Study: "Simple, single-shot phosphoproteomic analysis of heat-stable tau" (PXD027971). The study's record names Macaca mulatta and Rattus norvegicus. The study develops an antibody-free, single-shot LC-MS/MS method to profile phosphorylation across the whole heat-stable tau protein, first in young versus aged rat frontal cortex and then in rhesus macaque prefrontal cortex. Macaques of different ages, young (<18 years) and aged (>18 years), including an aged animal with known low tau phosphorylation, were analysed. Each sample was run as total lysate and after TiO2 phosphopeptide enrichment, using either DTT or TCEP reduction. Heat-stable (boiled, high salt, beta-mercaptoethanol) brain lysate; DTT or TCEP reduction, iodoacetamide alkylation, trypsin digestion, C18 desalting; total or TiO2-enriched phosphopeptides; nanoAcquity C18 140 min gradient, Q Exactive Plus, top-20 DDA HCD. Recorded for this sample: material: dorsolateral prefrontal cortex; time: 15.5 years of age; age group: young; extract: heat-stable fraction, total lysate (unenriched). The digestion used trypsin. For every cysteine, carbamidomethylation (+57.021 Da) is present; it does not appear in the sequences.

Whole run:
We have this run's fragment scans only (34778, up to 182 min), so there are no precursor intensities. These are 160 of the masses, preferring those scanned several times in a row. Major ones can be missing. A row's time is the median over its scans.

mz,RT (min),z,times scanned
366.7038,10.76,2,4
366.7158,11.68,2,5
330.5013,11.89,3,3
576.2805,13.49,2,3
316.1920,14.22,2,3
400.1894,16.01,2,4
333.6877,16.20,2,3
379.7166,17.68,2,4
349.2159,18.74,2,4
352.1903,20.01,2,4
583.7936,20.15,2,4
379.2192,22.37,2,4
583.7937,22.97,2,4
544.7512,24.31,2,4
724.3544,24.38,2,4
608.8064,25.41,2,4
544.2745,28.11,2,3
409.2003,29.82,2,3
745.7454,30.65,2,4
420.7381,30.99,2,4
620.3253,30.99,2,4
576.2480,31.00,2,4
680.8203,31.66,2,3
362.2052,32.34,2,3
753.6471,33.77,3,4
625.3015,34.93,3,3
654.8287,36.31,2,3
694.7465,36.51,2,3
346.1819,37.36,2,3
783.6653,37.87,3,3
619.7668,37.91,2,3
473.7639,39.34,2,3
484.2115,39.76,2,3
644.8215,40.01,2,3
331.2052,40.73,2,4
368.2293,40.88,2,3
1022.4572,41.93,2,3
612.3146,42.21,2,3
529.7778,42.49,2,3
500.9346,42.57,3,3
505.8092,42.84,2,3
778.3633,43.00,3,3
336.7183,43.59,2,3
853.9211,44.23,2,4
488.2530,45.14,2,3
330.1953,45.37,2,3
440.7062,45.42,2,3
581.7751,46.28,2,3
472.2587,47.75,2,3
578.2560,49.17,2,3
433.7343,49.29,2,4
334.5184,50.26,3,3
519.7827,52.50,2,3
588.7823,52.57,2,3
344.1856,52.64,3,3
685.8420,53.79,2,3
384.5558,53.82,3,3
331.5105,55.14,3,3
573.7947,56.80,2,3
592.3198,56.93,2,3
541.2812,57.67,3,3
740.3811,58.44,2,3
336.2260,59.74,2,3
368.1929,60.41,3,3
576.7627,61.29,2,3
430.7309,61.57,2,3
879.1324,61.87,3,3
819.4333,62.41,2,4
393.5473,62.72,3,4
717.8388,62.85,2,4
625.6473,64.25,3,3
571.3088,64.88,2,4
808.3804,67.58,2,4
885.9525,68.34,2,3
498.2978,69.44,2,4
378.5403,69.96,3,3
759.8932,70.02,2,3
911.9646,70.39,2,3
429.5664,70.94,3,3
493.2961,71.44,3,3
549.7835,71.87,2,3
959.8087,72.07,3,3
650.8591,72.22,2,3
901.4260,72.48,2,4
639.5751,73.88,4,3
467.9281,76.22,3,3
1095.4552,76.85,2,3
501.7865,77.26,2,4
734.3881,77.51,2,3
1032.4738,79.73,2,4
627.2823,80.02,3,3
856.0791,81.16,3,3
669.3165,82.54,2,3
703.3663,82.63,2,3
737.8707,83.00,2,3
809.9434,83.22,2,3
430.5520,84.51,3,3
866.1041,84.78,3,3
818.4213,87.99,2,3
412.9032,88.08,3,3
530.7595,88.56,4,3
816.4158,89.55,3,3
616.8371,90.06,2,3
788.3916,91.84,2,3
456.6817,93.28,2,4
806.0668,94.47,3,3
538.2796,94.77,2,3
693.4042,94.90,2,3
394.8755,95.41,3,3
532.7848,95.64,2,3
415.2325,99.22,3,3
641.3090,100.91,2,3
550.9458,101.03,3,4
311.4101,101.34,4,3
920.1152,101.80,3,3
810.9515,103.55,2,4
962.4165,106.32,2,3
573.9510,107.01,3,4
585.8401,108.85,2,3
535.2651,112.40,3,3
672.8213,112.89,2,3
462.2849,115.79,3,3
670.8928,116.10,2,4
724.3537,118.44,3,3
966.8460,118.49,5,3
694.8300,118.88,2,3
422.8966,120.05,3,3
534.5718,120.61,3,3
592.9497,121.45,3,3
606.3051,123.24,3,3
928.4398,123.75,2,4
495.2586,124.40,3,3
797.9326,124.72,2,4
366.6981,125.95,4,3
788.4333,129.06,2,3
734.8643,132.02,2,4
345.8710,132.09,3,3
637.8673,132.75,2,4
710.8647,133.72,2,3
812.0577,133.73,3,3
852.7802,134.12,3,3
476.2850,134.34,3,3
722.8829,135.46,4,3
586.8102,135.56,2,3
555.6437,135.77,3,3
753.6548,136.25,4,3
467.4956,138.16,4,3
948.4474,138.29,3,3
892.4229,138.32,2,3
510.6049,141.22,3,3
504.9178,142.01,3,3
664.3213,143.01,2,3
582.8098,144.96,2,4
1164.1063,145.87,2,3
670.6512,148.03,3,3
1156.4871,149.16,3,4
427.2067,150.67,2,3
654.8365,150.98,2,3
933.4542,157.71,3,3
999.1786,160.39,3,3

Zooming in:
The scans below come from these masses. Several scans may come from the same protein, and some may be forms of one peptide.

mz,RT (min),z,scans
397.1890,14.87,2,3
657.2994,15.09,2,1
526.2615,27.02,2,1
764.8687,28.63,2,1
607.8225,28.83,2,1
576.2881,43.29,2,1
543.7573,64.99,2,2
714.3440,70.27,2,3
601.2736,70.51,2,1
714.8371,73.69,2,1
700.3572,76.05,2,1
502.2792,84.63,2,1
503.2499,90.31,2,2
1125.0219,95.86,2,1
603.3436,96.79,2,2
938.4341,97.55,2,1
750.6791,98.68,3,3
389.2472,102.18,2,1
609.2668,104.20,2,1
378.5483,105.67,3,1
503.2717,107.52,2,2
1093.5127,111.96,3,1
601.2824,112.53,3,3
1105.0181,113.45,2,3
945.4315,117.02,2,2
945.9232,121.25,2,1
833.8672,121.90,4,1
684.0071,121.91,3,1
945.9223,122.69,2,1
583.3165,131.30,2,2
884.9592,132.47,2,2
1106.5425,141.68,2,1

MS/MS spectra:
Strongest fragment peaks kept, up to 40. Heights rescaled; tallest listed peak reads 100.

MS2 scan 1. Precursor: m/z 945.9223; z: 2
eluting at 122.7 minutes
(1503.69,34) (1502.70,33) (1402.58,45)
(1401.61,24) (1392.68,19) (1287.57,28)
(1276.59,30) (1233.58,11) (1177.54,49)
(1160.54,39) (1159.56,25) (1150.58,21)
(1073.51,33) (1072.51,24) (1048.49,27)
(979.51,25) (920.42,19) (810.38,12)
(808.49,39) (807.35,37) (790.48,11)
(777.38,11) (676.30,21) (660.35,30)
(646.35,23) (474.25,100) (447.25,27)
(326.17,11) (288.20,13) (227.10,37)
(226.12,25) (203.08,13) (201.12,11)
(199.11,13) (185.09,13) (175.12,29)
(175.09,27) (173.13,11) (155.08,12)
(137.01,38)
Candidates, best first: {"AMADPEVQ(deam)QIMSDPAMR": "very high"}
Protein: Stress-induced-phosphoprotein 1 (STIP1, H9Z4N7)
Identified fragments:
| m/z | ion |
|---|---|
| 175.12 | y1+ |
| 474.25 | y4+ |
| 676.30 | y6+ |
| 807.35 | y7+ |
| 920.42 | y8+ |
| 1048.49 | y9+ |
| 1177.54 | y10+ |
| 1276.59 | y11+ |
| 1502.70 | y13+ |
| 203.08 | b2+ |
| 175.09 | a2+ |
| 326.17 | internal PEV |

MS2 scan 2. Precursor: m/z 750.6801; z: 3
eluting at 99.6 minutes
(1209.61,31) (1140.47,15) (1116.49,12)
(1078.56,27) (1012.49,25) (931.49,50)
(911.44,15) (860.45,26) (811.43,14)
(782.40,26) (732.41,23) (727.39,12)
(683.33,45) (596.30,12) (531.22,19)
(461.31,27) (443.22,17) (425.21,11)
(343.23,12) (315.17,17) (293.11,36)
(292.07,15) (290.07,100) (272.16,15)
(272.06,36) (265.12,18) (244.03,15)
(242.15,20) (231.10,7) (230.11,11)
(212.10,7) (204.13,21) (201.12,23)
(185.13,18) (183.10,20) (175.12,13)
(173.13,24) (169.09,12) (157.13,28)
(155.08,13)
Candidates, best first: {"MDKNASTFEDVTQ(deam)VSSAYQK": "high"}
Protein: Src substrate cortactin (CTTN, A0A1D5RDP4)
Identified fragments:
| m/z | ion |
|---|---|
| 596.30 | y5+ |
| 683.33 | y6+ |
| 782.40 | y7+ |
| 911.44 | y8+ |
| 1012.49 | y9+ |

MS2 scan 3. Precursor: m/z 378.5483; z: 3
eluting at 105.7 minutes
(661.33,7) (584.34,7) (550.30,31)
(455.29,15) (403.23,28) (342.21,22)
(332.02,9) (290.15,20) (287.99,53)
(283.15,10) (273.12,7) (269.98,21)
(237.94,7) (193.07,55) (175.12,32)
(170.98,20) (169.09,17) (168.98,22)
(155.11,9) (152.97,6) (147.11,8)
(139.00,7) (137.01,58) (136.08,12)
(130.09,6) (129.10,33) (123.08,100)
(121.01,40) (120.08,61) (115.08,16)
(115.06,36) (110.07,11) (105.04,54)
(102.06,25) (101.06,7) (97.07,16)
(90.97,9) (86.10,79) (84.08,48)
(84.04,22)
Candidates, best first: {"KAAALEFLN(deam)R": "very high"}
Protein: Stress-induced-phosphoprotein 1 (STIP1, H9Z4N7)
Identified fragments:
| m/z | ion |
|---|---|
| 175.12 | y1+ |
| 290.15 | y2+ |
| 403.23 | y3+ |
| 550.30 | y4+ |
| 342.21 | b4+ |
| 455.29 | b5+ |
| 584.34 | b6+ |
| 273.12 | y2-NH3+ |
| 661.33 | y5-H2O+ |
| 84.04 | imm E-H2O |
| 84.08 | imm K-NH3 |
| 86.10 | imm L/I |
| 102.06 | imm E |
| 120.08 | imm F |

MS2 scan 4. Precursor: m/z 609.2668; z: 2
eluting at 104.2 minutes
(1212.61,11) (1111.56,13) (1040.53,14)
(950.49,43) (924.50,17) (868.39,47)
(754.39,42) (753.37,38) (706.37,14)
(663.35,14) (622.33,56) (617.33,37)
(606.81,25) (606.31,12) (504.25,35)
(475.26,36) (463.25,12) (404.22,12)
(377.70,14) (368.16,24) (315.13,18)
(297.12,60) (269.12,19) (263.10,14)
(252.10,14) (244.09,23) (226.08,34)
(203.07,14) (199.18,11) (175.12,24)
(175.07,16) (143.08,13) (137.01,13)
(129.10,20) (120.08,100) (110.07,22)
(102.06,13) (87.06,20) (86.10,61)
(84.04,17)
Candidates, best first: {"DSFDMFAQTR": "very high"}
Protein: TOM1-like protein 2 isoform 3 (TOM1L2, I0FPF0)
Identified fragments:
| m/z | ion |
|---|---|
| 175.12 | y1+ |
| 404.22 | y3+ |
| 475.26 | y4+ |
| 622.33 | y5+ |
| 753.37 | y6+ |
| 868.39 | y7+ |
| 203.07 | b2+ |
| 175.07 | a2+ |
| 84.04 | imm Q-NH3 |
| 120.08 | imm F |

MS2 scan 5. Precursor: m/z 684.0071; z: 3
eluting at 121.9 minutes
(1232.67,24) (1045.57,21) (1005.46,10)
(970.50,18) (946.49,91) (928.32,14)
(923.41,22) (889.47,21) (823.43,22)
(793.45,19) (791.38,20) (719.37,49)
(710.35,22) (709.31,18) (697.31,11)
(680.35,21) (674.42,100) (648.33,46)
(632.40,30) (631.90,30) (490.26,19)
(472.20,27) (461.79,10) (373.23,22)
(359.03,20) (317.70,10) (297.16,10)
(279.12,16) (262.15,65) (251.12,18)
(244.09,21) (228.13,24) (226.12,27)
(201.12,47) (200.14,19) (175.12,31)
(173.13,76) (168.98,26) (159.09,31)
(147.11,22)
Candidates, best first: {"TVTYEDPQAVGGLASALDSR": "very high"}
Protein: TOM1-like protein 2 isoform 3 (TOM1L2, I0FPF0)
Identified fragments:
| m/z | ion |
|---|---|
| 175.12 | y1+ |
| 262.15 | y2+ |
| 490.26 | y4+ |
| 648.33 | y6+ |
| 719.37 | y7+ |
| 889.47 | y9+ |
| 946.49 | y10+ |
| 1045.57 | y11+ |
| 201.12 | b2+ |
| 709.31 | b6+ |
| 1005.46 | b9+ |
| 173.13 | a2+ |
| 226.12 | internal PQ |
| 228.13 | internal AVG |
| 297.16 | internal PQA |

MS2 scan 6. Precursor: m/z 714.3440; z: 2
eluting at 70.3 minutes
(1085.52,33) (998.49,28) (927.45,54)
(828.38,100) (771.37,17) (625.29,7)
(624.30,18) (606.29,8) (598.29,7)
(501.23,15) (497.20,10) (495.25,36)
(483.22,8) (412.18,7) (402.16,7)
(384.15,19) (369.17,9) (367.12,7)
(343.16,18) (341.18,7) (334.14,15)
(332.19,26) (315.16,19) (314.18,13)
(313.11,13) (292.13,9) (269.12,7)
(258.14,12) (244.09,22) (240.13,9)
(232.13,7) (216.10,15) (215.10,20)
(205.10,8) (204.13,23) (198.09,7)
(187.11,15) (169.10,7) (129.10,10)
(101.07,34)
Candidates, best first: {"VDQSAVGFEYQGK": "very high"}
Protein: Src substrate cortactin (CTTN, A0A1D5RDP4)
Identified fragments:
| m/z | ion |
|---|---|
| 204.13 | y2+ |
| 332.19 | y3+ |
| 495.25 | y4+ |
| 624.30 | y5+ |
| 771.37 | y6+ |
| 828.38 | y7+ |
| 927.45 | y8+ |
| 998.49 | y9+ |
| 1085.52 | y10+ |
| 215.10 | b2+ |
| 343.16 | b3+ |
| 501.23 | b5+ |
| 129.10 | y1-H2O+ |
| 314.18 | y3-H2O+ |
| 606.29 | y5-H2O+ |
| 598.29 | y11-H2O++ |
| 412.18 | b4-H2O+ |
| 483.22 | b5-H2O+ |
| 187.11 | a2+ |
| 315.16 | a3+ |
| 198.09 | internal QS-H2O |
| 205.10 | internal GF |
| 216.10 | internal QS |
| 240.13 | internal SAV-H2O |
| 244.09 | internal DQ |
| 258.14 | internal SAV |
| 292.13 | internal YQ |
| 334.14 | internal GFE |
| 402.16 | internal DQSA |
| 497.20 | internal GFEY |
| 101.07 | imm Q |

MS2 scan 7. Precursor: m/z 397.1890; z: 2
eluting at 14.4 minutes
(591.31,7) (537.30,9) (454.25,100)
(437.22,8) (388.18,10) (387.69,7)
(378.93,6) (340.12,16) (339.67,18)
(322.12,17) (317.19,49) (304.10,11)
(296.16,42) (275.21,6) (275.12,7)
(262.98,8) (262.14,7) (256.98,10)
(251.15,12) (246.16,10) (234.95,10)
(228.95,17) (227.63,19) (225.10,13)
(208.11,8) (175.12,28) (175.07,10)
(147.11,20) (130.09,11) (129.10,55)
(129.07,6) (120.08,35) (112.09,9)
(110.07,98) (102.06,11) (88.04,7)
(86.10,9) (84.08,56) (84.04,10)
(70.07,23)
Candidates, best first: {"DSHHAAR": "very high"}
Protein: Myelin basic protein (EGK_09789, A0A8J8YSG1)
Identified fragments:
| m/z | ion |
|---|---|
| 175.12 | y1+ |
| 246.16 | y2+ |
| 317.19 | y3+ |
| 454.25 | y4+ |
| 227.63 | y4++ |
| 591.31 | y5+ |
| 296.16 | y5++ |
| 339.67 | y6++ |
| 340.12 | b3+ |
| 437.22 | y4-NH3+ |
| 322.12 | b3-H2O+ |
| 88.04 | a1+ |
| 175.07 | a2+ |
| 388.18 | parent-H2O++ |
| 225.10 | internal SH |
| 275.12 | internal HH |
| 110.07 | imm H |
| 112.09 | imm R-NH3 |

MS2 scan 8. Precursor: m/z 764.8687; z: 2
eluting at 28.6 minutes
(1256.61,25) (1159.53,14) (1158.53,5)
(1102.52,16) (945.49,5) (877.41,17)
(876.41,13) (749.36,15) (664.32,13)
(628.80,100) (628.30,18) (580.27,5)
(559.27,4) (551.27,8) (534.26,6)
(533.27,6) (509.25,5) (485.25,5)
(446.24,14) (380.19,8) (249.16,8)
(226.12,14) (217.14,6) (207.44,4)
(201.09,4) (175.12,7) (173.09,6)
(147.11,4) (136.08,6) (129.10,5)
Candidates, best first: none found

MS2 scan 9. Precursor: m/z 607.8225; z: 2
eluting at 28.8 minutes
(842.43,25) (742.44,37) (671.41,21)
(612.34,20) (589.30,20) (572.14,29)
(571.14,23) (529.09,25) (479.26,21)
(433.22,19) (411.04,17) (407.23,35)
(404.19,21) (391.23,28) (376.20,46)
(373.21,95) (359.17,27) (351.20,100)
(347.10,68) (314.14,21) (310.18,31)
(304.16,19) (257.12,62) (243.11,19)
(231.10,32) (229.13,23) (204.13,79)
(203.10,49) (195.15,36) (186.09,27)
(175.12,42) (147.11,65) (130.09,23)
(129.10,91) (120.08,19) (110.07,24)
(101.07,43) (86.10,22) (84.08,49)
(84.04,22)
Candidates, best first: {"TENQAGKIPEK": "very high"}
Protein: Secretogranin-3 (EGK_17495, A0A8J8YHC9)
Identified fragments:
| m/z | ion |
|---|---|
| 147.11 | y1+ |
| 373.21 | y3+ |
| 671.41 | y6+ |
| 742.44 | y7+ |
| 231.10 | b2+ |
| 842.43 | b8+ |
| 129.10 | y1-H2O+ |
| 130.09 | y1-NH3+ |
| 203.10 | a2+ |
| 257.12 | internal QAG |
| 314.14 | internal NQA |
| 84.04 | imm E-H2O |
| 84.08 | imm K-NH3 |
| 86.10 | imm L/I |
| 101.07 | imm Q |

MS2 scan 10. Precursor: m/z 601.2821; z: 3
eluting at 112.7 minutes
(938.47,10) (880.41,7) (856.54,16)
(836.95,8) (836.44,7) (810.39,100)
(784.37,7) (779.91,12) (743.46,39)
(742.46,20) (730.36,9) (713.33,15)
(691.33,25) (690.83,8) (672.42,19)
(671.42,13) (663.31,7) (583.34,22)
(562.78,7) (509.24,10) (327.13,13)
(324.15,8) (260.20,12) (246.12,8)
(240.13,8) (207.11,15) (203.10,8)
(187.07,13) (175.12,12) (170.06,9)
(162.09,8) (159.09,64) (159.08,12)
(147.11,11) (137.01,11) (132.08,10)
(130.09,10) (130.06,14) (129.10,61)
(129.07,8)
Candidates, best first: {"FSWGAEGQ(deam)KPGFGYGGR": "high"}
Protein: Myelin basic protein (EGK_09789, A0A8J8YSG1)
Identified fragments:
| m/z | ion |
|---|---|
| 175.12 | y1+ |
| 509.24 | y5+ |
| 713.33 | y7+ |
| 810.39 | y8+ |
| 938.47 | y9+ |
| 562.78 | y11++ |
| 691.33 | y14++ |
| 784.37 | y15++ |
| 207.11 | a2+ |
| 159.09 | imm W |

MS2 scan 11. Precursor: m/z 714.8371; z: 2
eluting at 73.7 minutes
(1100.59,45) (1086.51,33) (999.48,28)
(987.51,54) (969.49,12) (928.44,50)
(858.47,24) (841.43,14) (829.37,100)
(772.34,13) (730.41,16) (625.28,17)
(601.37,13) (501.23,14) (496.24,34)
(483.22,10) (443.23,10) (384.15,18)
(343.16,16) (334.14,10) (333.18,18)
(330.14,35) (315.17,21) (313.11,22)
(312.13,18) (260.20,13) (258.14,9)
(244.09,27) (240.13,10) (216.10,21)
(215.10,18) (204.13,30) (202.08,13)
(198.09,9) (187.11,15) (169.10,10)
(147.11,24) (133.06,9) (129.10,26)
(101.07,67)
Compared with scan 6, this peptide measures about 0.99 Da heavier. Recurring here: scan 6's b2+, b3+, b5+ and y2+. Shifted by that mass: scan 6's y3+ to 333.18, y4+ to 496.24, y5+ to 625.28, y6+ to 772.34, y7+ to 829.37.
Candidates, best first: {"VDQSAVGFEYQ(deam)GK": "very high"}
Protein: Src substrate cortactin (CTTN, A0A1D5RDP4)
Identified fragments:
| m/z | ion |
|---|---|
| 147.11 | y1+ |
| 204.13 | y2+ |
| 333.18 | y3+ |
| 496.24 | y4+ |
| 625.28 | y5+ |
| 772.34 | y6+ |
| 829.37 | y7+ |
| 928.44 | y8+ |
| 999.48 | y9+ |
| 1086.51 | y10+ |
| 215.10 | b2+ |
| 343.16 | b3+ |
| 501.23 | b5+ |
| 129.10 | y1-H2O+ |
| 483.22 | b5-H2O+ |
| 187.11 | a2+ |
| 315.17 | a3+ |
| 198.09 | internal QS-H2O |
| 216.10 | internal QS |
| 240.13 | internal SAV-H2O |
| 244.09 | internal DQ |
| 258.14 | internal SAV |
| 334.14 | internal GFE |
| 101.07 | imm Q |

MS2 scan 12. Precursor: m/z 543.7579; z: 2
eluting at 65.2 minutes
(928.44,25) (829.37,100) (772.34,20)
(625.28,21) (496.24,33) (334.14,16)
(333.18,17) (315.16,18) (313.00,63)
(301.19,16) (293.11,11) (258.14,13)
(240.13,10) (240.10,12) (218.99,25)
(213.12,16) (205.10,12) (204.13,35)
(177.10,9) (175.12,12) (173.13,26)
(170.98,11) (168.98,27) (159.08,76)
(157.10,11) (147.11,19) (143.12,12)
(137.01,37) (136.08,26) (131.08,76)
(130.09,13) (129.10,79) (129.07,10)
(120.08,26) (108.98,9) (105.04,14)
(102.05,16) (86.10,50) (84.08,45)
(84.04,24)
Against scan 11, this peptide measures about 342.16 Da lighter. Recurring here: scan 11's y1+, y2+, y3+, y4+, y5+, y6+, y7+ and y8+.
Candidates, best first: {"SAVGFEYQ(deam)GK": "very high"}
Protein: Src substrate cortactin (CTTN, A0A1D5RDP4)
Identified fragments:
| m/z | ion |
|---|---|
| 147.11 | y1+ |
| 204.13 | y2+ |
| 333.18 | y3+ |
| 496.24 | y4+ |
| 625.28 | y5+ |
| 772.34 | y6+ |
| 829.37 | y7+ |
| 928.44 | y8+ |
| 159.08 | b2+ |
| 258.14 | b3+ |
| 315.16 | b4+ |
| 129.10 | y1-H2O+ |
| 130.09 | y1-NH3+ |
| 240.13 | b3-H2O+ |
| 131.08 | a2+ |
| 157.10 | internal VG |
| 177.10 | internal GF-CO |
| 205.10 | internal GF |
| 293.11 | internal EY |
| 334.14 | internal GFE |
| 84.04 | imm E-H2O |
| 84.08 | imm K-NH3 |
| 102.05 | imm E |
| 120.08 | imm F |
| 136.08 | imm Y |

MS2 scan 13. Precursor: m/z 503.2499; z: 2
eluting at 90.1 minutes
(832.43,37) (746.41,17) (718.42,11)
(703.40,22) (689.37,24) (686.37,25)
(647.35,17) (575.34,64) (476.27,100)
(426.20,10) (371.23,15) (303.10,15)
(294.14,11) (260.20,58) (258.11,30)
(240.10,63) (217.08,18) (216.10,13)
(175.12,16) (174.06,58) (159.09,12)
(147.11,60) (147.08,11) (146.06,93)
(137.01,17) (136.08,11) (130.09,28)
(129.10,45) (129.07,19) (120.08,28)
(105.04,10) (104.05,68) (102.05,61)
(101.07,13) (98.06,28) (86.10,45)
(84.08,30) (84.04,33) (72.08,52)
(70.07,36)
Candidates, best first: {"(ac)-MEQVSELK": "very high"}
Protein: Stress-induced-phosphoprotein 1 (STIP1, H9Z4N7)
Identified fragments:
| m/z | ion |
|---|---|
| 147.11 | y1+ |
| 260.20 | y2+ |
| 476.27 | y4+ |
| 575.34 | y5+ |
| 703.40 | y6+ |
| 832.43 | y7+ |
| 174.06 | b1+ |
| 303.10 | b2+ |
| 129.10 | y1-H2O+ |
| 130.09 | y1-NH3+ |
| 371.23 | y3-H2O+ |
| 686.37 | y6-NH3+ |
| 146.06 | a1+ |
| 217.08 | internal SE |
| 240.10 | internal EQ-H2O |
| 258.11 | internal EQ |
| 72.08 | imm V |
| 84.04 | imm E-H2O |
| 84.08 | imm K-NH3 |
| 86.10 | imm L/I |
| 101.07 | imm Q |
| 102.05 | imm E |
| 104.05 | imm M |

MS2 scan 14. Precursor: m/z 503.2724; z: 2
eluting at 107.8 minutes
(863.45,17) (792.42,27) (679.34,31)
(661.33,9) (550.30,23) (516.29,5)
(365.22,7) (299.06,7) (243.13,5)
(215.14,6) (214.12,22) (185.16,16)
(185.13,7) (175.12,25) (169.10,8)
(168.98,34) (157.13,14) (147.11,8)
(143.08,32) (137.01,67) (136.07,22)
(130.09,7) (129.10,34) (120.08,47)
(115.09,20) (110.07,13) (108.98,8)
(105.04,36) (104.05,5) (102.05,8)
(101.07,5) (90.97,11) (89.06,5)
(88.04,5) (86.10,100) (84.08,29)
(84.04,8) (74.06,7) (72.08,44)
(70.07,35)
Relative to scan 3, the neutral mass is about 128.09 Da lighter. Shared peaks include that scan's y1+ and y4+. Shifted by that mass: scan 3's b4+ to 214.12 (b3+ here).
Candidates, best first: {"AAALEFLN(deam)R": "high"}
Protein: Stress-induced-phosphoprotein 1 (STIP1, H9Z4N7)
Identified fragments:
| m/z | ion |
|---|---|
| 175.12 | y1+ |
| 550.30 | y4+ |
| 679.34 | y5+ |
| 792.42 | y6+ |
| 863.45 | y7+ |
| 143.08 | b2+ |
| 214.12 | b3+ |
| 661.33 | y5-H2O+ |
| 115.09 | a2+ |
| 157.13 | internal AL-CO |
| 185.13 | internal AL |
| 215.14 | internal LE-CO |
| 243.13 | internal LE |
| 84.04 | imm E-H2O |
| 86.10 | imm L/I |
| 102.05 | imm E |
| 120.08 | imm F |

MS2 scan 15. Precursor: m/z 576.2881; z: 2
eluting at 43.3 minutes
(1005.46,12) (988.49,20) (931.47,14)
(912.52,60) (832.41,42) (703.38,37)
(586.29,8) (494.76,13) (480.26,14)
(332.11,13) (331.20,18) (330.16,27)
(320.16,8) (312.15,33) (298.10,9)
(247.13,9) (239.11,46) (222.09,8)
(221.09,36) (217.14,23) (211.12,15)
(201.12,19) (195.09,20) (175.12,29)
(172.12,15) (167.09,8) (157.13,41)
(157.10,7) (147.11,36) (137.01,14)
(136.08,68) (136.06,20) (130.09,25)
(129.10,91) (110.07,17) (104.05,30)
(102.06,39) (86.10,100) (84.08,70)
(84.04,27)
Candidates, best first: {"YGVQ(deam)ADRVDK": "very high"}
Protein: Src substrate cortactin (CTTN, A0A1D5RDP4)
Identified fragments:
| m/z | ion |
|---|---|
| 147.11 | y1+ |
| 703.38 | y6+ |
| 832.41 | y7+ |
| 931.47 | y8+ |
| 988.49 | y9+ |
| 494.76 | y9++ |
| 221.09 | b2+ |
| 320.16 | b3+ |
| 1005.46 | b9+ |
| 129.10 | y1-H2O+ |
| 130.09 | y1-NH3+ |
| 84.08 | imm K-NH3 |
| 136.08 | imm Y |

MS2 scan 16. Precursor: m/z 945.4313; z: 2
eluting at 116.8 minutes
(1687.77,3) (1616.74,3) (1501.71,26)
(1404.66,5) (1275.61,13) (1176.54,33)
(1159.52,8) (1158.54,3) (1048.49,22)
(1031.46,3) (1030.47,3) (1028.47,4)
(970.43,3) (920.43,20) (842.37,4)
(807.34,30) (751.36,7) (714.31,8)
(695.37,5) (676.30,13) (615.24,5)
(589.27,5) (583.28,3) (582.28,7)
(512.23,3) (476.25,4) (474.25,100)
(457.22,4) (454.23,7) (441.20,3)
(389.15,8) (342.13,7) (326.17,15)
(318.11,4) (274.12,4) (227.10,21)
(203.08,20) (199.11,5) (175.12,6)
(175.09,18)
Relative to scan 1, the neutral mass is about 0.98 Da lighter. Recurring here: scan 1's b2+, y1+, y4+, y6+, y7+, y8+ and y9+. Moved by the same mass: scan 1's y10+ to 1176.54, y11+ to 1275.61, y13+ to 1501.71.
Candidates, best first: {"AMADPEVQQIMSDPAMR": "very high"}
Protein: Stress-induced-phosphoprotein 1 (STIP1, H9Z4N7)
Identified fragments:
| m/z | ion |
|---|---|
| 175.12 | y1+ |
| 474.25 | y4+ |
| 589.27 | y5+ |
| 676.30 | y6+ |
| 807.34 | y7+ |
| 920.43 | y8+ |
| 1048.49 | y9+ |
| 1176.54 | y10+ |
| 1275.61 | y11+ |
| 1404.66 | y12+ |
| 1501.71 | y13+ |
| 751.36 | y13++ |
| 1616.74 | y14+ |
| 1687.77 | y15+ |
| 203.08 | b2+ |
| 274.12 | b3+ |
| 389.15 | b4+ |
| 615.24 | b6+ |
| 714.31 | b7+ |
| 842.37 | b8+ |
| 970.43 | b9+ |
| 457.22 | y4-NH3+ |
| 1030.47 | y9-H2O+ |
| 1031.46 | y9-NH3+ |
| 1158.54 | y10-H2O+ |
| 1159.52 | y10-NH3+ |
| 175.09 | a2+ |
| 199.11 | internal PE-CO |
| 227.10 | internal PE |
| 318.11 | internal MAD |
| 326.17 | internal PEV |
| 342.13 | internal DPE |
| 441.20 | internal DPEV |
| 454.23 | internal PEVQ |
| 582.28 | internal PEVQQ |
| 695.37 | internal PEVQQI |

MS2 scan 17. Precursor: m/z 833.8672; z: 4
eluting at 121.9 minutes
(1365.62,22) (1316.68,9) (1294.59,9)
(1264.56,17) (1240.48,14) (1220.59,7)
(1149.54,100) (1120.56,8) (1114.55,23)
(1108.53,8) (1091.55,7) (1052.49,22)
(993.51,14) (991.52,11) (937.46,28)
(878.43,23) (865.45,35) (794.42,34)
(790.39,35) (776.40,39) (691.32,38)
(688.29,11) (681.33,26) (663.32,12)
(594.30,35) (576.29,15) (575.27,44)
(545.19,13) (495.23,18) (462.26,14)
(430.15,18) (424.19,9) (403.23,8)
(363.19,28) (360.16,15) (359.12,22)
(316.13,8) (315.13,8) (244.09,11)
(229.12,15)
Candidates, best first: {"ASAGHAVSIAQDDAGADDWETDPDFVNDVSEK": "very high"}
Protein: Src substrate cortactin (CTTN, A0A1D5RDP4)
Identified fragments:
| m/z | ion |
|---|---|
| 363.19 | y3+ |
| 462.26 | y4+ |
| 691.32 | y6+ |
| 790.39 | y7+ |
| 937.46 | y8+ |
| 1052.49 | y9+ |
| 1149.54 | y10+ |
| 575.27 | y10++ |
| 1264.56 | y11+ |
| 1365.62 | y12+ |
| 424.19 | b5+ |
| 495.23 | b6+ |
| 594.30 | b7+ |
| 681.33 | b8+ |
| 794.42 | b9+ |
| 865.45 | b10+ |
| 993.51 | b11+ |
| 1108.53 | b12+ |
| 1294.59 | b14+ |
| 576.29 | b7-H2O+ |
| 663.32 | b8-H2O+ |
| 776.40 | b9-H2O+ |
| 244.09 | internal QD |
| 315.13 | internal AQD |
| 316.13 | internal WE |
| 359.12 | internal QDD |
| 360.16 | internal PDF |
| 430.15 | internal AQDD |
| 688.29 | internal PDFVND |

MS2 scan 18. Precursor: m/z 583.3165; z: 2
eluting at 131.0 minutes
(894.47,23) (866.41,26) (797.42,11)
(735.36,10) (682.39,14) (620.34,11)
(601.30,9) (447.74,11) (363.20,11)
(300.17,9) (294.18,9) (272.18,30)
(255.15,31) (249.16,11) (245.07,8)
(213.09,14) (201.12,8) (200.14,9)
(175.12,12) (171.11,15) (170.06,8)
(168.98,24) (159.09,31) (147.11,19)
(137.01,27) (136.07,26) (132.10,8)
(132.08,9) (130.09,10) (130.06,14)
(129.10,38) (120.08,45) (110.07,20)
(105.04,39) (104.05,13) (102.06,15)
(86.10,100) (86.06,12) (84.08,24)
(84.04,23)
Candidates, best first: {"LGTPDFQLFK": "very high"}
Protein: Alpha-1-B glycoprotein (A1BG, F7FJQ0)
Identified fragments:
| m/z | ion |
|---|---|
| 147.11 | y1+ |
| 294.18 | y2+ |
| 682.39 | y5+ |
| 797.42 | y6+ |
| 894.47 | y7+ |
| 447.74 | y7++ |
| 171.11 | b2+ |
| 129.10 | y1-H2O+ |
| 130.09 | y1-NH3+ |
| 601.30 | internal PDFQL |
| 84.04 | imm Q-NH3 |
| 84.08 | imm K-NH3 |
| 86.10 | imm L/I |
| 120.08 | imm F |

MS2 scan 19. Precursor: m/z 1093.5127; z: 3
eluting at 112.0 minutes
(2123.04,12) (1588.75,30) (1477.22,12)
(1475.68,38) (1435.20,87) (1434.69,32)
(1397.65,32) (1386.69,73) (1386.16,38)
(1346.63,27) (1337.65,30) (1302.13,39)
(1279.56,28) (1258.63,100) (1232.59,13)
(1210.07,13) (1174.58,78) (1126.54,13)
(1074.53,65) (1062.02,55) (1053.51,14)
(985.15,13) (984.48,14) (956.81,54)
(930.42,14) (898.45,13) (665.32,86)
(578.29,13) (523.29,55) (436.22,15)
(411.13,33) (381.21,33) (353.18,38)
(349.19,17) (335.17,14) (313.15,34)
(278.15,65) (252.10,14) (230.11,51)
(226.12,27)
Candidates, best first: {"TQT(ph)PPASPAPQPTEERLPSSPVYEDAASFK": "high"}
Protein: Src substrate cortactin (CTTN, A0A1D5RDP4)
Identified fragments:
| m/z | ion |
|---|---|
| 381.21 | y3+ |
| 523.29 | y5+ |
| 930.42 | y8+ |
| 1126.54 | y10+ |
| 1397.65 | y13+ |
| 898.45 | y16++ |
| 2123.04 | y19+ |
| 1062.02 | y19++ |
| 1174.58 | y21++ |
| 1210.07 | y22++ |
| 1258.63 | y23++ |
| 1302.13 | y24++ |
| 1337.65 | y25++ |
| 1386.16 | y26++ |
| 1434.69 | y27++ |
| 230.11 | b2+ |
| 411.13 | b3+ |
| 1053.51 | y19-NH3++ |
| 313.15 | b3-H3PO4+ |
| 578.29 | b6-H3PO4+ |
| 665.32 | b7-H3PO4+ |
| 984.48 | b19-H3PO4++ |
| 226.12 | internal PQ |
| 353.18 | internal PPAS |
| 1435.20 | y27++ iso1 |

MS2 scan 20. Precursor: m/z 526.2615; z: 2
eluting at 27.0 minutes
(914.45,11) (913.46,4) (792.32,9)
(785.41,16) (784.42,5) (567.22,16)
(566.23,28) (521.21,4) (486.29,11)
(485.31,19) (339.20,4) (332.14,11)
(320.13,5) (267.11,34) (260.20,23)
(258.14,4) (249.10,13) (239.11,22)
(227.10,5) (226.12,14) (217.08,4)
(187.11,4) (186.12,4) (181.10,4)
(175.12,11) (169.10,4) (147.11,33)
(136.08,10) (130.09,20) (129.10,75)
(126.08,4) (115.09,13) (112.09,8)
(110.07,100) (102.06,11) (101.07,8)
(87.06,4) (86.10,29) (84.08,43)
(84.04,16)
Candidates, best first: {"HEANNPQ(deam)LK": "moderate", "HEANN(deam)PQLK": "very low", "HEAN(deam)NPQLK": "very low"}
Too few site-determining ions to place the modification firmly.
Protein: Stress-induced-phosphoprotein 1 (STIP1, H9Z4N7)
Identified fragments (first sequence):
| m/z | ion |
|---|---|
| 147.11 | y1+ |
| 260.20 | y2+ |
| 486.29 | y4+ |
| 785.41 | y7+ |
| 914.45 | y8+ |
| 267.11 | b2+ |
| 566.23 | b5+ |
| 332.14 | b6++ |
| 792.32 | b7+ |
| 129.10 | y1-H2O+ |
| 130.09 | y1-NH3+ |
| 249.10 | b2-H2O+ |
| 320.13 | b3-H2O+ |
| 239.11 | a2+ |
| 227.10 | internal PQ(deam) |
| 84.04 | imm E-H2O |
| 84.08 | imm K-NH3 |
| 86.10 | imm L/I |
| 87.06 | imm N |
| 102.06 | imm E |
| 110.07 | imm H |

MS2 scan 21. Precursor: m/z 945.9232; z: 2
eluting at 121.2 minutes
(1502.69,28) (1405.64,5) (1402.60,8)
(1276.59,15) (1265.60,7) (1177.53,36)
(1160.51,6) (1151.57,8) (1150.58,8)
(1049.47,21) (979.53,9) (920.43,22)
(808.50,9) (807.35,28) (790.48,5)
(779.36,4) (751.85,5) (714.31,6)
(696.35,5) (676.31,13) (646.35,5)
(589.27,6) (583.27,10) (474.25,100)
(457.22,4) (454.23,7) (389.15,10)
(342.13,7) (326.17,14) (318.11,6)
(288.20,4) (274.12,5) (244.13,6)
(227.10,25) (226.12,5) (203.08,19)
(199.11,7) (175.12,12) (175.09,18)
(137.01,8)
The same precursor as scan 1. A modification may sit on another residue here, which would move the fragments between the two sites. The peaks in common include scan 1's y1+, y4+, y6+, y7+, y8+, y10+, y11+ and y13+.
Candidates, best first: {"AMADPEVQQ(deam)IMSDPAMR": "very high"}
Protein: Stress-induced-phosphoprotein 1 (STIP1, H9Z4N7)
Identified fragments:
| m/z | ion |
|---|---|
| 175.12 | y1+ |
| 474.25 | y4+ |
| 589.27 | y5+ |
| 676.31 | y6+ |
| 807.35 | y7+ |
| 920.43 | y8+ |
| 1049.47 | y9+ |
| 1177.53 | y10+ |
| 1276.59 | y11+ |
| 1405.64 | y12+ |
| 1502.69 | y13+ |
| 751.85 | y13++ |
| 203.08 | b2+ |
| 274.12 | b3+ |
| 389.15 | b4+ |
| 714.31 | b7+ |
| 457.22 | y4-NH3+ |
| 1160.51 | y10-NH3+ |
| 175.09 | a2+ |
| 199.11 | internal PE-CO |
| 227.10 | internal PE |
| 318.11 | internal MAD |
| 326.17 | internal PEV |
| 342.13 | internal DPE |
| 454.23 | internal PEVQ |
| 583.27 | internal PEVQQ(deam) |
| 696.35 | internal PEVQQ(deam)I |

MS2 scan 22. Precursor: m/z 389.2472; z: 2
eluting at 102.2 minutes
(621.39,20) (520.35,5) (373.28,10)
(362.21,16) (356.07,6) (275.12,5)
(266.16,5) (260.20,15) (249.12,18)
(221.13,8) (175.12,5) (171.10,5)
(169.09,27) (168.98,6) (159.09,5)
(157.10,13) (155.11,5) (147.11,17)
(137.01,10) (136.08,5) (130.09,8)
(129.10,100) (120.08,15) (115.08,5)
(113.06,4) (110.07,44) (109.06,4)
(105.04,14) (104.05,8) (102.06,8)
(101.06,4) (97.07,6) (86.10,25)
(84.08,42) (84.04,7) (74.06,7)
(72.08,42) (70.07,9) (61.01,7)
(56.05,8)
Candidates, best first: {"GVTFLLK": "very high"}
Protein: Alpha-1-B glycoprotein (A1BG, F7FJQ0)
Identified fragments:
| m/z | ion |
|---|---|
| 147.11 | y1+ |
| 260.20 | y2+ |
| 373.28 | y3+ |
| 520.35 | y4+ |
| 621.39 | y5+ |
| 157.10 | b2+ |
| 130.09 | y1-NH3+ |
| 129.10 | a2+ |
| 221.13 | internal TF-CO |
| 249.12 | internal TF |
| 362.21 | internal TFL |
| 72.08 | imm V |
| 74.06 | imm T |
| 84.08 | imm K-NH3 |
| 86.10 | imm L/I |
| 120.08 | imm F |

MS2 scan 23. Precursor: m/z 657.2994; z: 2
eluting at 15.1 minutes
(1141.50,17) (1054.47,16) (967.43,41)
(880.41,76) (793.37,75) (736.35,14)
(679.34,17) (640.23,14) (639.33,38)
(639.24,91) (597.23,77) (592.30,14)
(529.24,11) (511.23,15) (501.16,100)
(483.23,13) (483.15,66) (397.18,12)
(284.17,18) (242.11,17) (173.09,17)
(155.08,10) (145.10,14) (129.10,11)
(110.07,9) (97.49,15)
Candidates, best first: {"ATSSSSGGSTSATGR": "very high"}
Protein: Lamin-B2 (LMNB2, A0A5F8A330)
Identified fragments:
| m/z | ion |
|---|---|
| 592.30 | y6+ |
| 679.34 | y7+ |
| 736.35 | y8+ |
| 793.37 | y9+ |
| 880.41 | y10+ |
| 967.43 | y11+ |
| 1054.47 | y12+ |
| 1141.50 | y13+ |
| 173.09 | b2+ |
| 155.08 | b2-H2O+ |
| 242.11 | b3-H2O+ |
| 145.10 | a2+ |

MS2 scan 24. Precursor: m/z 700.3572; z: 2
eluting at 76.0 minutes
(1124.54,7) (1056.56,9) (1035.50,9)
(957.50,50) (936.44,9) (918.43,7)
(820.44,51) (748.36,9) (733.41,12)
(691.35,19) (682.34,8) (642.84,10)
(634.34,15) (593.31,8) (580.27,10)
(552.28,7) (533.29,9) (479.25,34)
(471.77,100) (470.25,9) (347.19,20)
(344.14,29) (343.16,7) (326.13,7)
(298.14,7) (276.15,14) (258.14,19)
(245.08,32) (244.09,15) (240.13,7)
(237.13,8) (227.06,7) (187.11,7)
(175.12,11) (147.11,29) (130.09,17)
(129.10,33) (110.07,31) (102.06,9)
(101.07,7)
Candidates, best first: {"(pyro)-QNLEALQSSGLEK": "low"}
Protein: Prominin-2 (Prom2, Q8CJ52, Rattus norvegicus), if the peptide is right
Identified fragments:
| m/z | ion |
|---|---|
| 147.11 | y1+ |
| 276.15 | y2+ |
| 533.29 | y5+ |
| 1124.54 | b11+ |
| 129.10 | y1-H2O+ |
| 130.09 | y1-NH3+ |
| 258.14 | y2-H2O+ |
| 936.44 | b9-H2O+ |
| 691.35 | parent-H2O++ |
| 101.07 | imm Q |
| 102.06 | imm E |

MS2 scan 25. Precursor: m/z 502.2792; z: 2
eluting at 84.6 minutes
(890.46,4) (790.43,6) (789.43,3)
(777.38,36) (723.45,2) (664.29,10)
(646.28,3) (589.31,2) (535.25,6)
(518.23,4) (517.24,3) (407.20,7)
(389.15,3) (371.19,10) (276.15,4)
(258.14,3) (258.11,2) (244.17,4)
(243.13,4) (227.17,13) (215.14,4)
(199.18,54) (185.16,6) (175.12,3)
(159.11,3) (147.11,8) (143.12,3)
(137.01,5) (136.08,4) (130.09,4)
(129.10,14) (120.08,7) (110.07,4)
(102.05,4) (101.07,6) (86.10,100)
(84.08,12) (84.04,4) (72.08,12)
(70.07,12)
Candidates, best first: {"LILEQMQ(deam)K": "very high"}
Protein: Stress-induced-phosphoprotein 1 (STIP1, H9Z4N7)
Identified fragments:
| m/z | ion |
|---|---|
| 147.11 | y1+ |
| 276.15 | y2+ |
| 407.20 | y3+ |
| 535.25 | y4+ |
| 664.29 | y5+ |
| 777.38 | y6+ |
| 890.46 | y7+ |
| 227.17 | b2+ |
| 129.10 | y1-H2O+ |
| 130.09 | y1-NH3+ |
| 258.14 | y2-H2O+ |
| 517.24 | y4-H2O+ |
| 518.23 | y4-NH3+ |
| 646.28 | y5-H2O+ |
| 199.18 | a2+ |
| 215.14 | internal LE-CO |
| 243.13 | internal LE |
| 258.11 | internal EQ |
| 371.19 | internal LEQ |
| 389.15 | internal EQM |
| 84.04 | imm E-H2O |
| 84.08 | imm K-NH3 |
| 86.10 | imm L/I |
| 101.07 | imm Q |
| 102.05 | imm E |

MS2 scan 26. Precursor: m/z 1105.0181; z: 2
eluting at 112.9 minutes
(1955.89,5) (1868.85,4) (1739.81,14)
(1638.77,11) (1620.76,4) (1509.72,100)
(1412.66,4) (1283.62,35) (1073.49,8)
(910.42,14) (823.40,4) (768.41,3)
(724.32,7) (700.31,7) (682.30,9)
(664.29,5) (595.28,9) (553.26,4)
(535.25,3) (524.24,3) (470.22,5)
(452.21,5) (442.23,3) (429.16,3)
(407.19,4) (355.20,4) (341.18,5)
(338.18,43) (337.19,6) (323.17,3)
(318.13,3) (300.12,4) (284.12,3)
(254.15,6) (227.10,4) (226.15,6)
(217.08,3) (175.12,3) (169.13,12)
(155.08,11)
Candidates, best first: {"GPVSETEPEPLYSVEAADYR": "very high"}
Protein: Src substrate cortactin (CTTN, A0A1D5RDP4)
Identified fragments:
| m/z | ion |
|---|---|
| 175.12 | y1+ |
| 338.18 | y2+ |
| 524.24 | y4+ |
| 595.28 | y5+ |
| 724.32 | y6+ |
| 823.40 | y7+ |
| 910.42 | y8+ |
| 1073.49 | y9+ |
| 1283.62 | y11+ |
| 1412.66 | y12+ |
| 1509.72 | y13+ |
| 1638.77 | y14+ |
| 1739.81 | y15+ |
| 1868.85 | y16+ |
| 1955.89 | y17+ |
| 155.08 | b2+ |
| 254.15 | b3+ |
| 341.18 | b4+ |
| 470.22 | b5+ |
| 700.31 | b7+ |
| 1620.76 | y14-H2O+ |
| 323.17 | b4-H2O+ |
| 452.21 | b5-H2O+ |
| 553.26 | b6-H2O+ |
| 682.30 | b7-H2O+ |
| 226.15 | a3+ |
| 442.23 | a5+ |
| 217.08 | internal SE |
| 227.10 | internal EP |
| 300.12 | internal SET-H2O |
| 318.13 | internal SET |

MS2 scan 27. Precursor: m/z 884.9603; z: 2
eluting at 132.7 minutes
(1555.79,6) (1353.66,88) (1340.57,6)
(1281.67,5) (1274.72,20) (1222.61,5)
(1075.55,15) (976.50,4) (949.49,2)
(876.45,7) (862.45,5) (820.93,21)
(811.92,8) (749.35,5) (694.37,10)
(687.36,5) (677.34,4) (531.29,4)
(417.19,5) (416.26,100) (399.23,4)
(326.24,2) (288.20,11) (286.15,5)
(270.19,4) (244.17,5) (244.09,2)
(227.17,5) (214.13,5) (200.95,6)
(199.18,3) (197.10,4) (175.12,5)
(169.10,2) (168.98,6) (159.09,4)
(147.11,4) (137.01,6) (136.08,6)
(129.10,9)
Candidates, best first: {"GRYGLFPANYVDLRQ": "very high"}
Protein: Src substrate cortactin (CTTN, A0A1D5RDP4)
Identified fragments:
| m/z | ion |
|---|---|
| 416.26 | y3+ |
| 531.29 | y4+ |
| 1075.55 | y9+ |
| 1222.61 | y10+ |
| 1555.79 | y13+ |
| 214.13 | b2+ |
| 694.37 | b6+ |
| 862.45 | b8+ |
| 976.50 | b9+ |
| 1353.66 | b12+ |
| 677.34 | b12++ |
| 811.92 | b14++ |
| 286.15 | y2-NH3+ |
| 399.23 | y3-NH3+ |
| 197.10 | b2-NH3+ |
| 417.19 | b4-NH3+ |
| 876.45 | parent-NH3++ |
| 169.10 | internal PA |
| 270.19 | internal LR |
| 136.08 | imm Y |

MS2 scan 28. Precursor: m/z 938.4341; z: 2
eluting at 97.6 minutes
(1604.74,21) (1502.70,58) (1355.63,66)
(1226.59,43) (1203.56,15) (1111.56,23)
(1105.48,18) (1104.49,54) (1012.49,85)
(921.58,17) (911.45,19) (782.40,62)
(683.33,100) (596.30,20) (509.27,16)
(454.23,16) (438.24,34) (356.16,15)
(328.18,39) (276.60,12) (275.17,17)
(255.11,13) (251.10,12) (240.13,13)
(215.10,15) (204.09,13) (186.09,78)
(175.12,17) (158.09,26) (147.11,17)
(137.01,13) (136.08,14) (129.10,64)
Relative to scan 2, the neutral mass is about 374.16 Da lighter. Recurring here: scan 2's y5+, y6+, y7+, y8+ and y9+.
Candidates, best first: {"NASTFEDVTQ(deam)VSSAYQK": "very high"}
Protein: Src substrate cortactin (CTTN, A0A1D5RDP4)
Identified fragments:
| m/z | ion |
|---|---|
| 147.11 | y1+ |
| 275.17 | y2+ |
| 438.24 | y3+ |
| 509.27 | y4+ |
| 596.30 | y5+ |
| 683.33 | y6+ |
| 782.40 | y7+ |
| 911.45 | y8+ |
| 1012.49 | y9+ |
| 1111.56 | y10+ |
| 1226.59 | y11+ |
| 1355.63 | y12+ |
| 1502.70 | y13+ |
| 186.09 | b2+ |
| 129.10 | y1-H2O+ |
| 255.11 | b3-H2O+ |
| 356.16 | b4-H2O+ |
| 158.09 | a2+ |
| 215.10 | internal DV |
| 136.08 | imm Y |

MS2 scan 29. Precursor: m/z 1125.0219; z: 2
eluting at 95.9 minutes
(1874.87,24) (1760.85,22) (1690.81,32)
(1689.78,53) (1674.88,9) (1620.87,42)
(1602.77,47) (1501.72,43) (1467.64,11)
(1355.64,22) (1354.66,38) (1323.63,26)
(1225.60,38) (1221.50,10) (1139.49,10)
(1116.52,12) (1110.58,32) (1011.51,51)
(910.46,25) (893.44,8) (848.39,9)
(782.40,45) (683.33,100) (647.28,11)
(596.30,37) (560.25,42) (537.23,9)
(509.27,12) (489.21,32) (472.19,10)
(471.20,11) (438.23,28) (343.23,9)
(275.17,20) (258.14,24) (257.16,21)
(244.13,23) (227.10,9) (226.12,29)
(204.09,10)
Against scan 2, this peptide measures about 0.99 Da lighter. Shared peaks include scan 2's y5+, y6+ and y7+. Moved by the same mass: scan 2's y8+ to 910.46, y9+ to 1011.51.
Candidates, best first: {"MDKNASTFEDVTQVSSAYQK": "very high"}
Protein: Src substrate cortactin (CTTN, A0A1D5RDP4)
Identified fragments:
| m/z | ion |
|---|---|
| 275.17 | y2+ |
| 438.23 | y3+ |
| 509.27 | y4+ |
| 596.30 | y5+ |
| 683.33 | y6+ |
| 782.40 | y7+ |
| 910.46 | y8+ |
| 1011.51 | y9+ |
| 1110.58 | y10+ |
| 1225.60 | y11+ |
| 1354.66 | y12+ |
| 1501.72 | y13+ |
| 1602.77 | y14+ |
| 1689.78 | y15+ |
| 1760.85 | y16+ |
| 1874.87 | y17+ |
| 489.21 | b4+ |
| 560.25 | b5+ |
| 647.28 | b6+ |
| 1467.64 | b13+ |
| 257.16 | y2-H2O+ |
| 258.14 | y2-NH3+ |
| 893.44 | y8-NH3+ |
| 471.20 | b4-H2O+ |
| 472.19 | b4-NH3+ |
| 1221.50 | b11-NH3+ |
| 1116.52 | parent-NH3++ |
| 244.13 | internal DK |

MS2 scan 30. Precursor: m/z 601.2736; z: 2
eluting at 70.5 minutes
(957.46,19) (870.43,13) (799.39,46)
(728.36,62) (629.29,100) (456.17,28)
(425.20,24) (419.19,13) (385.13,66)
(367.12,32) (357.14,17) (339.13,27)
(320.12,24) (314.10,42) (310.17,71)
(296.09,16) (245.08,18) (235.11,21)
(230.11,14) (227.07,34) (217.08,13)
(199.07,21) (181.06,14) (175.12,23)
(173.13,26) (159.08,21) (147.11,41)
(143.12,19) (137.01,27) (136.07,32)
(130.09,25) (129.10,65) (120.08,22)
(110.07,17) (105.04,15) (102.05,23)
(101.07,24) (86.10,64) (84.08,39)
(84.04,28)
Candidates, best first: {"Q(deam)DSAAVGFDYK": "very high"}
Protein: Src substrate cortactin (CTTN, A0A1D5RDP4)
Identified fragments:
| m/z | ion |
|---|---|
| 147.11 | y1+ |
| 310.17 | y2+ |
| 425.20 | y3+ |
| 629.29 | y5+ |
| 728.36 | y6+ |
| 799.39 | y7+ |
| 870.43 | y8+ |
| 957.46 | y9+ |
| 245.08 | b2+ |
| 129.10 | y1-H2O+ |
| 130.09 | y1-NH3+ |
| 227.07 | b2-H2O+ |
| 314.10 | b3-H2O+ |
| 385.13 | b4-H2O+ |
| 456.17 | b5-H2O+ |
| 102.05 | a1+ |
| 217.08 | a2+ |
| 159.08 | internal SA |
| 230.11 | internal SAA |
| 320.12 | internal GFD |
| 419.19 | internal VGFD |
| 84.08 | imm K-NH3 |
| 120.08 | imm F |
| 136.07 | imm Y |

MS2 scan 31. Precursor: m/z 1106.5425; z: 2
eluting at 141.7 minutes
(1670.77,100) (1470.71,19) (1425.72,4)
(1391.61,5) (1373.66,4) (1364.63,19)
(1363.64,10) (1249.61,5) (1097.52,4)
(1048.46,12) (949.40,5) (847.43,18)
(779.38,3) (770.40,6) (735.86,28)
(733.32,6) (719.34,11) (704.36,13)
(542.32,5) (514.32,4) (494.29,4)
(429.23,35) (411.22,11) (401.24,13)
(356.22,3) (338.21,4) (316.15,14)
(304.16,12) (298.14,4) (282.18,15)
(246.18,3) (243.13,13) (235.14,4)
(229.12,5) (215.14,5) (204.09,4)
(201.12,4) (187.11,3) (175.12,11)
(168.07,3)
Candidates, best first: unidentified

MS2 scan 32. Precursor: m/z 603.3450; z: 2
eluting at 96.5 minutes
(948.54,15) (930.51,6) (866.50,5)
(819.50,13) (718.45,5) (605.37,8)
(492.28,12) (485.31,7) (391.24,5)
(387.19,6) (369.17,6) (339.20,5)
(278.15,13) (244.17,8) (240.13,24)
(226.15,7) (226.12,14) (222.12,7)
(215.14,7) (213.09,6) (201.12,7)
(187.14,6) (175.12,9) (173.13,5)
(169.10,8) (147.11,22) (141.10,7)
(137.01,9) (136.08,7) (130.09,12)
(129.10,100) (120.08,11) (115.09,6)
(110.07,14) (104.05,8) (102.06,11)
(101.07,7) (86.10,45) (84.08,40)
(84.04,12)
Candidates, best first: {"EKETLITIMK": "very high"}
Protein: Secretogranin-3 (EGK_17495, A0A8J8YHC9)
Identified fragments:
| m/z | ion |
|---|---|
| 147.11 | y1+ |
| 278.15 | y2+ |
| 391.24 | y3+ |
| 492.28 | y4+ |
| 605.37 | y5+ |
| 718.45 | y6+ |
| 819.50 | y7+ |
| 948.54 | y8+ |
| 387.19 | b3+ |
| 129.10 | y1-H2O+ |
| 130.09 | y1-NH3+ |
| 240.13 | b2-H2O+ |
| 369.17 | b3-H2O+ |
| 102.06 | a1+ |
| 84.04 | imm E-H2O |
| 84.08 | imm K-NH3 |
| 86.10 | imm L/I |
| 104.05 | imm M |

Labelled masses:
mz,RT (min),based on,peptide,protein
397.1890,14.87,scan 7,DSHHAAR,Myelin basic protein (A0A8J8YSG1)
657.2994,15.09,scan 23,ATSSSSGGSTSATGR,LMNB2
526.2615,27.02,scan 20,HEANNPQ(deam)LK (site uncertain),STIP1
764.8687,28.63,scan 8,unassigned,-
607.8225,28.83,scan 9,TENQAGKIPEK,Secretogranin-3 (A0A8J8YHC9)
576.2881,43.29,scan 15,YGVQ(deam)ADRVDK,CTTN
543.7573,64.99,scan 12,SAVGFEYQ(deam)GK,CTTN
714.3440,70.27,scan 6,VDQSAVGFEYQGK,CTTN
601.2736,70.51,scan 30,Q(deam)DSAAVGFDYK,CTTN
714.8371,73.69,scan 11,VDQSAVGFEYQ(deam)GK,CTTN
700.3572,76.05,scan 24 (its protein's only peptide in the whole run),(pyro)-QNLEALQSSGLEK (only a guess),"Prom2, if the peptide is right (rests on one peptide)"
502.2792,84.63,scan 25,LILEQMQ(deam)K,STIP1
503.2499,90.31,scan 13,(ac)-MEQVSELK,STIP1
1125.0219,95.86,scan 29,MDKNASTFEDVTQVSSAYQK,CTTN
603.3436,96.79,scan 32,EKETLITIMK,Secretogranin-3 (A0A8J8YHC9)
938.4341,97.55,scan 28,NASTFEDVTQ(deam)VSSAYQK,CTTN
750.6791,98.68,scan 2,MDKNASTFEDVTQ(deam)VSSAYQK,CTTN
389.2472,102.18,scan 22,GVTFLLK,A1BG
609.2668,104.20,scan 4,DSFDMFAQTR,TOM1L2
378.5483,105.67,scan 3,KAAALEFLN(deam)R,STIP1
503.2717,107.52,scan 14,AAALEFLN(deam)R,STIP1
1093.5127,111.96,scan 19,TQT(ph)PPASPAPQPTEERLPSSPVYEDAASFK,CTTN
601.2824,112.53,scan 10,FSWGAEGQ(deam)KPGFGYGGR,Myelin basic protein (A0A8J8YSG1)
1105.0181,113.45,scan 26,GPVSETEPEPLYSVEAADYR,CTTN
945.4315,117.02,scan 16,AMADPEVQQIMSDPAMR,STIP1
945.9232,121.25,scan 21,AMADPEVQQ(deam)IMSDPAMR,STIP1
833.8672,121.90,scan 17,ASAGHAVSIAQDDAGADDWETDPDFVNDVSEK,CTTN
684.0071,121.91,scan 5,TVTYEDPQAVGGLASALDSR,TOM1L2
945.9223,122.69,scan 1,AMADPEVQ(deam)QIMSDPAMR,STIP1
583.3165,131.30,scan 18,LGTPDFQLFK,A1BG
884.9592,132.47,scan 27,GRYGLFPANYVDLRQ,CTTN
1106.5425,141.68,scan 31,unassigned,-

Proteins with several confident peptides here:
- Scans 1, 3, 13, 14, 16, 20, 21 and 25: 6 peptides of Stress-induced-phosphoprotein 1 (STIP1, H9Z4N7). These scans cover residues 1-8, 78-87, 101-109 and 489-513 of its 543 residues.
- Scans 2, 6, 11, 12, 15, 17, 19, 26, 27, 28, 29 and 30: 10 peptides of Src substrate cortactin (CTTN, A0A1D5RDP4). These scans cover residues 4-35, 132-144, 162-171, 296-306, 333-352, 415-444, 451-470 and 552-566 of its 566 residues.
- Scans 4 and 5: 2 peptides of TOM1-like protein 2 isoform 3 (TOM1L2, I0FPF0). These scans cover residues 382-391 and 401-420 of its 507 residues.
- Scans 7 and 10: 2 peptides of Myelin basic protein (EGK_09789, A0A8J8YSG1). These scans cover residues 193-199 and 248-264 of its 304 residues.
- Scans 9 and 32: 2 peptides of Secretogranin-3 (EGK_17495, A0A8J8YHC9). These scans cover residues 219-229 and 295-304 of its 468 residues.
- Scans 18 and 22: 2 peptides of Alpha-1-B glycoprotein (A1BG, F7FJQ0). These scans cover residues 101-110 and 193-199 of its 549 residues.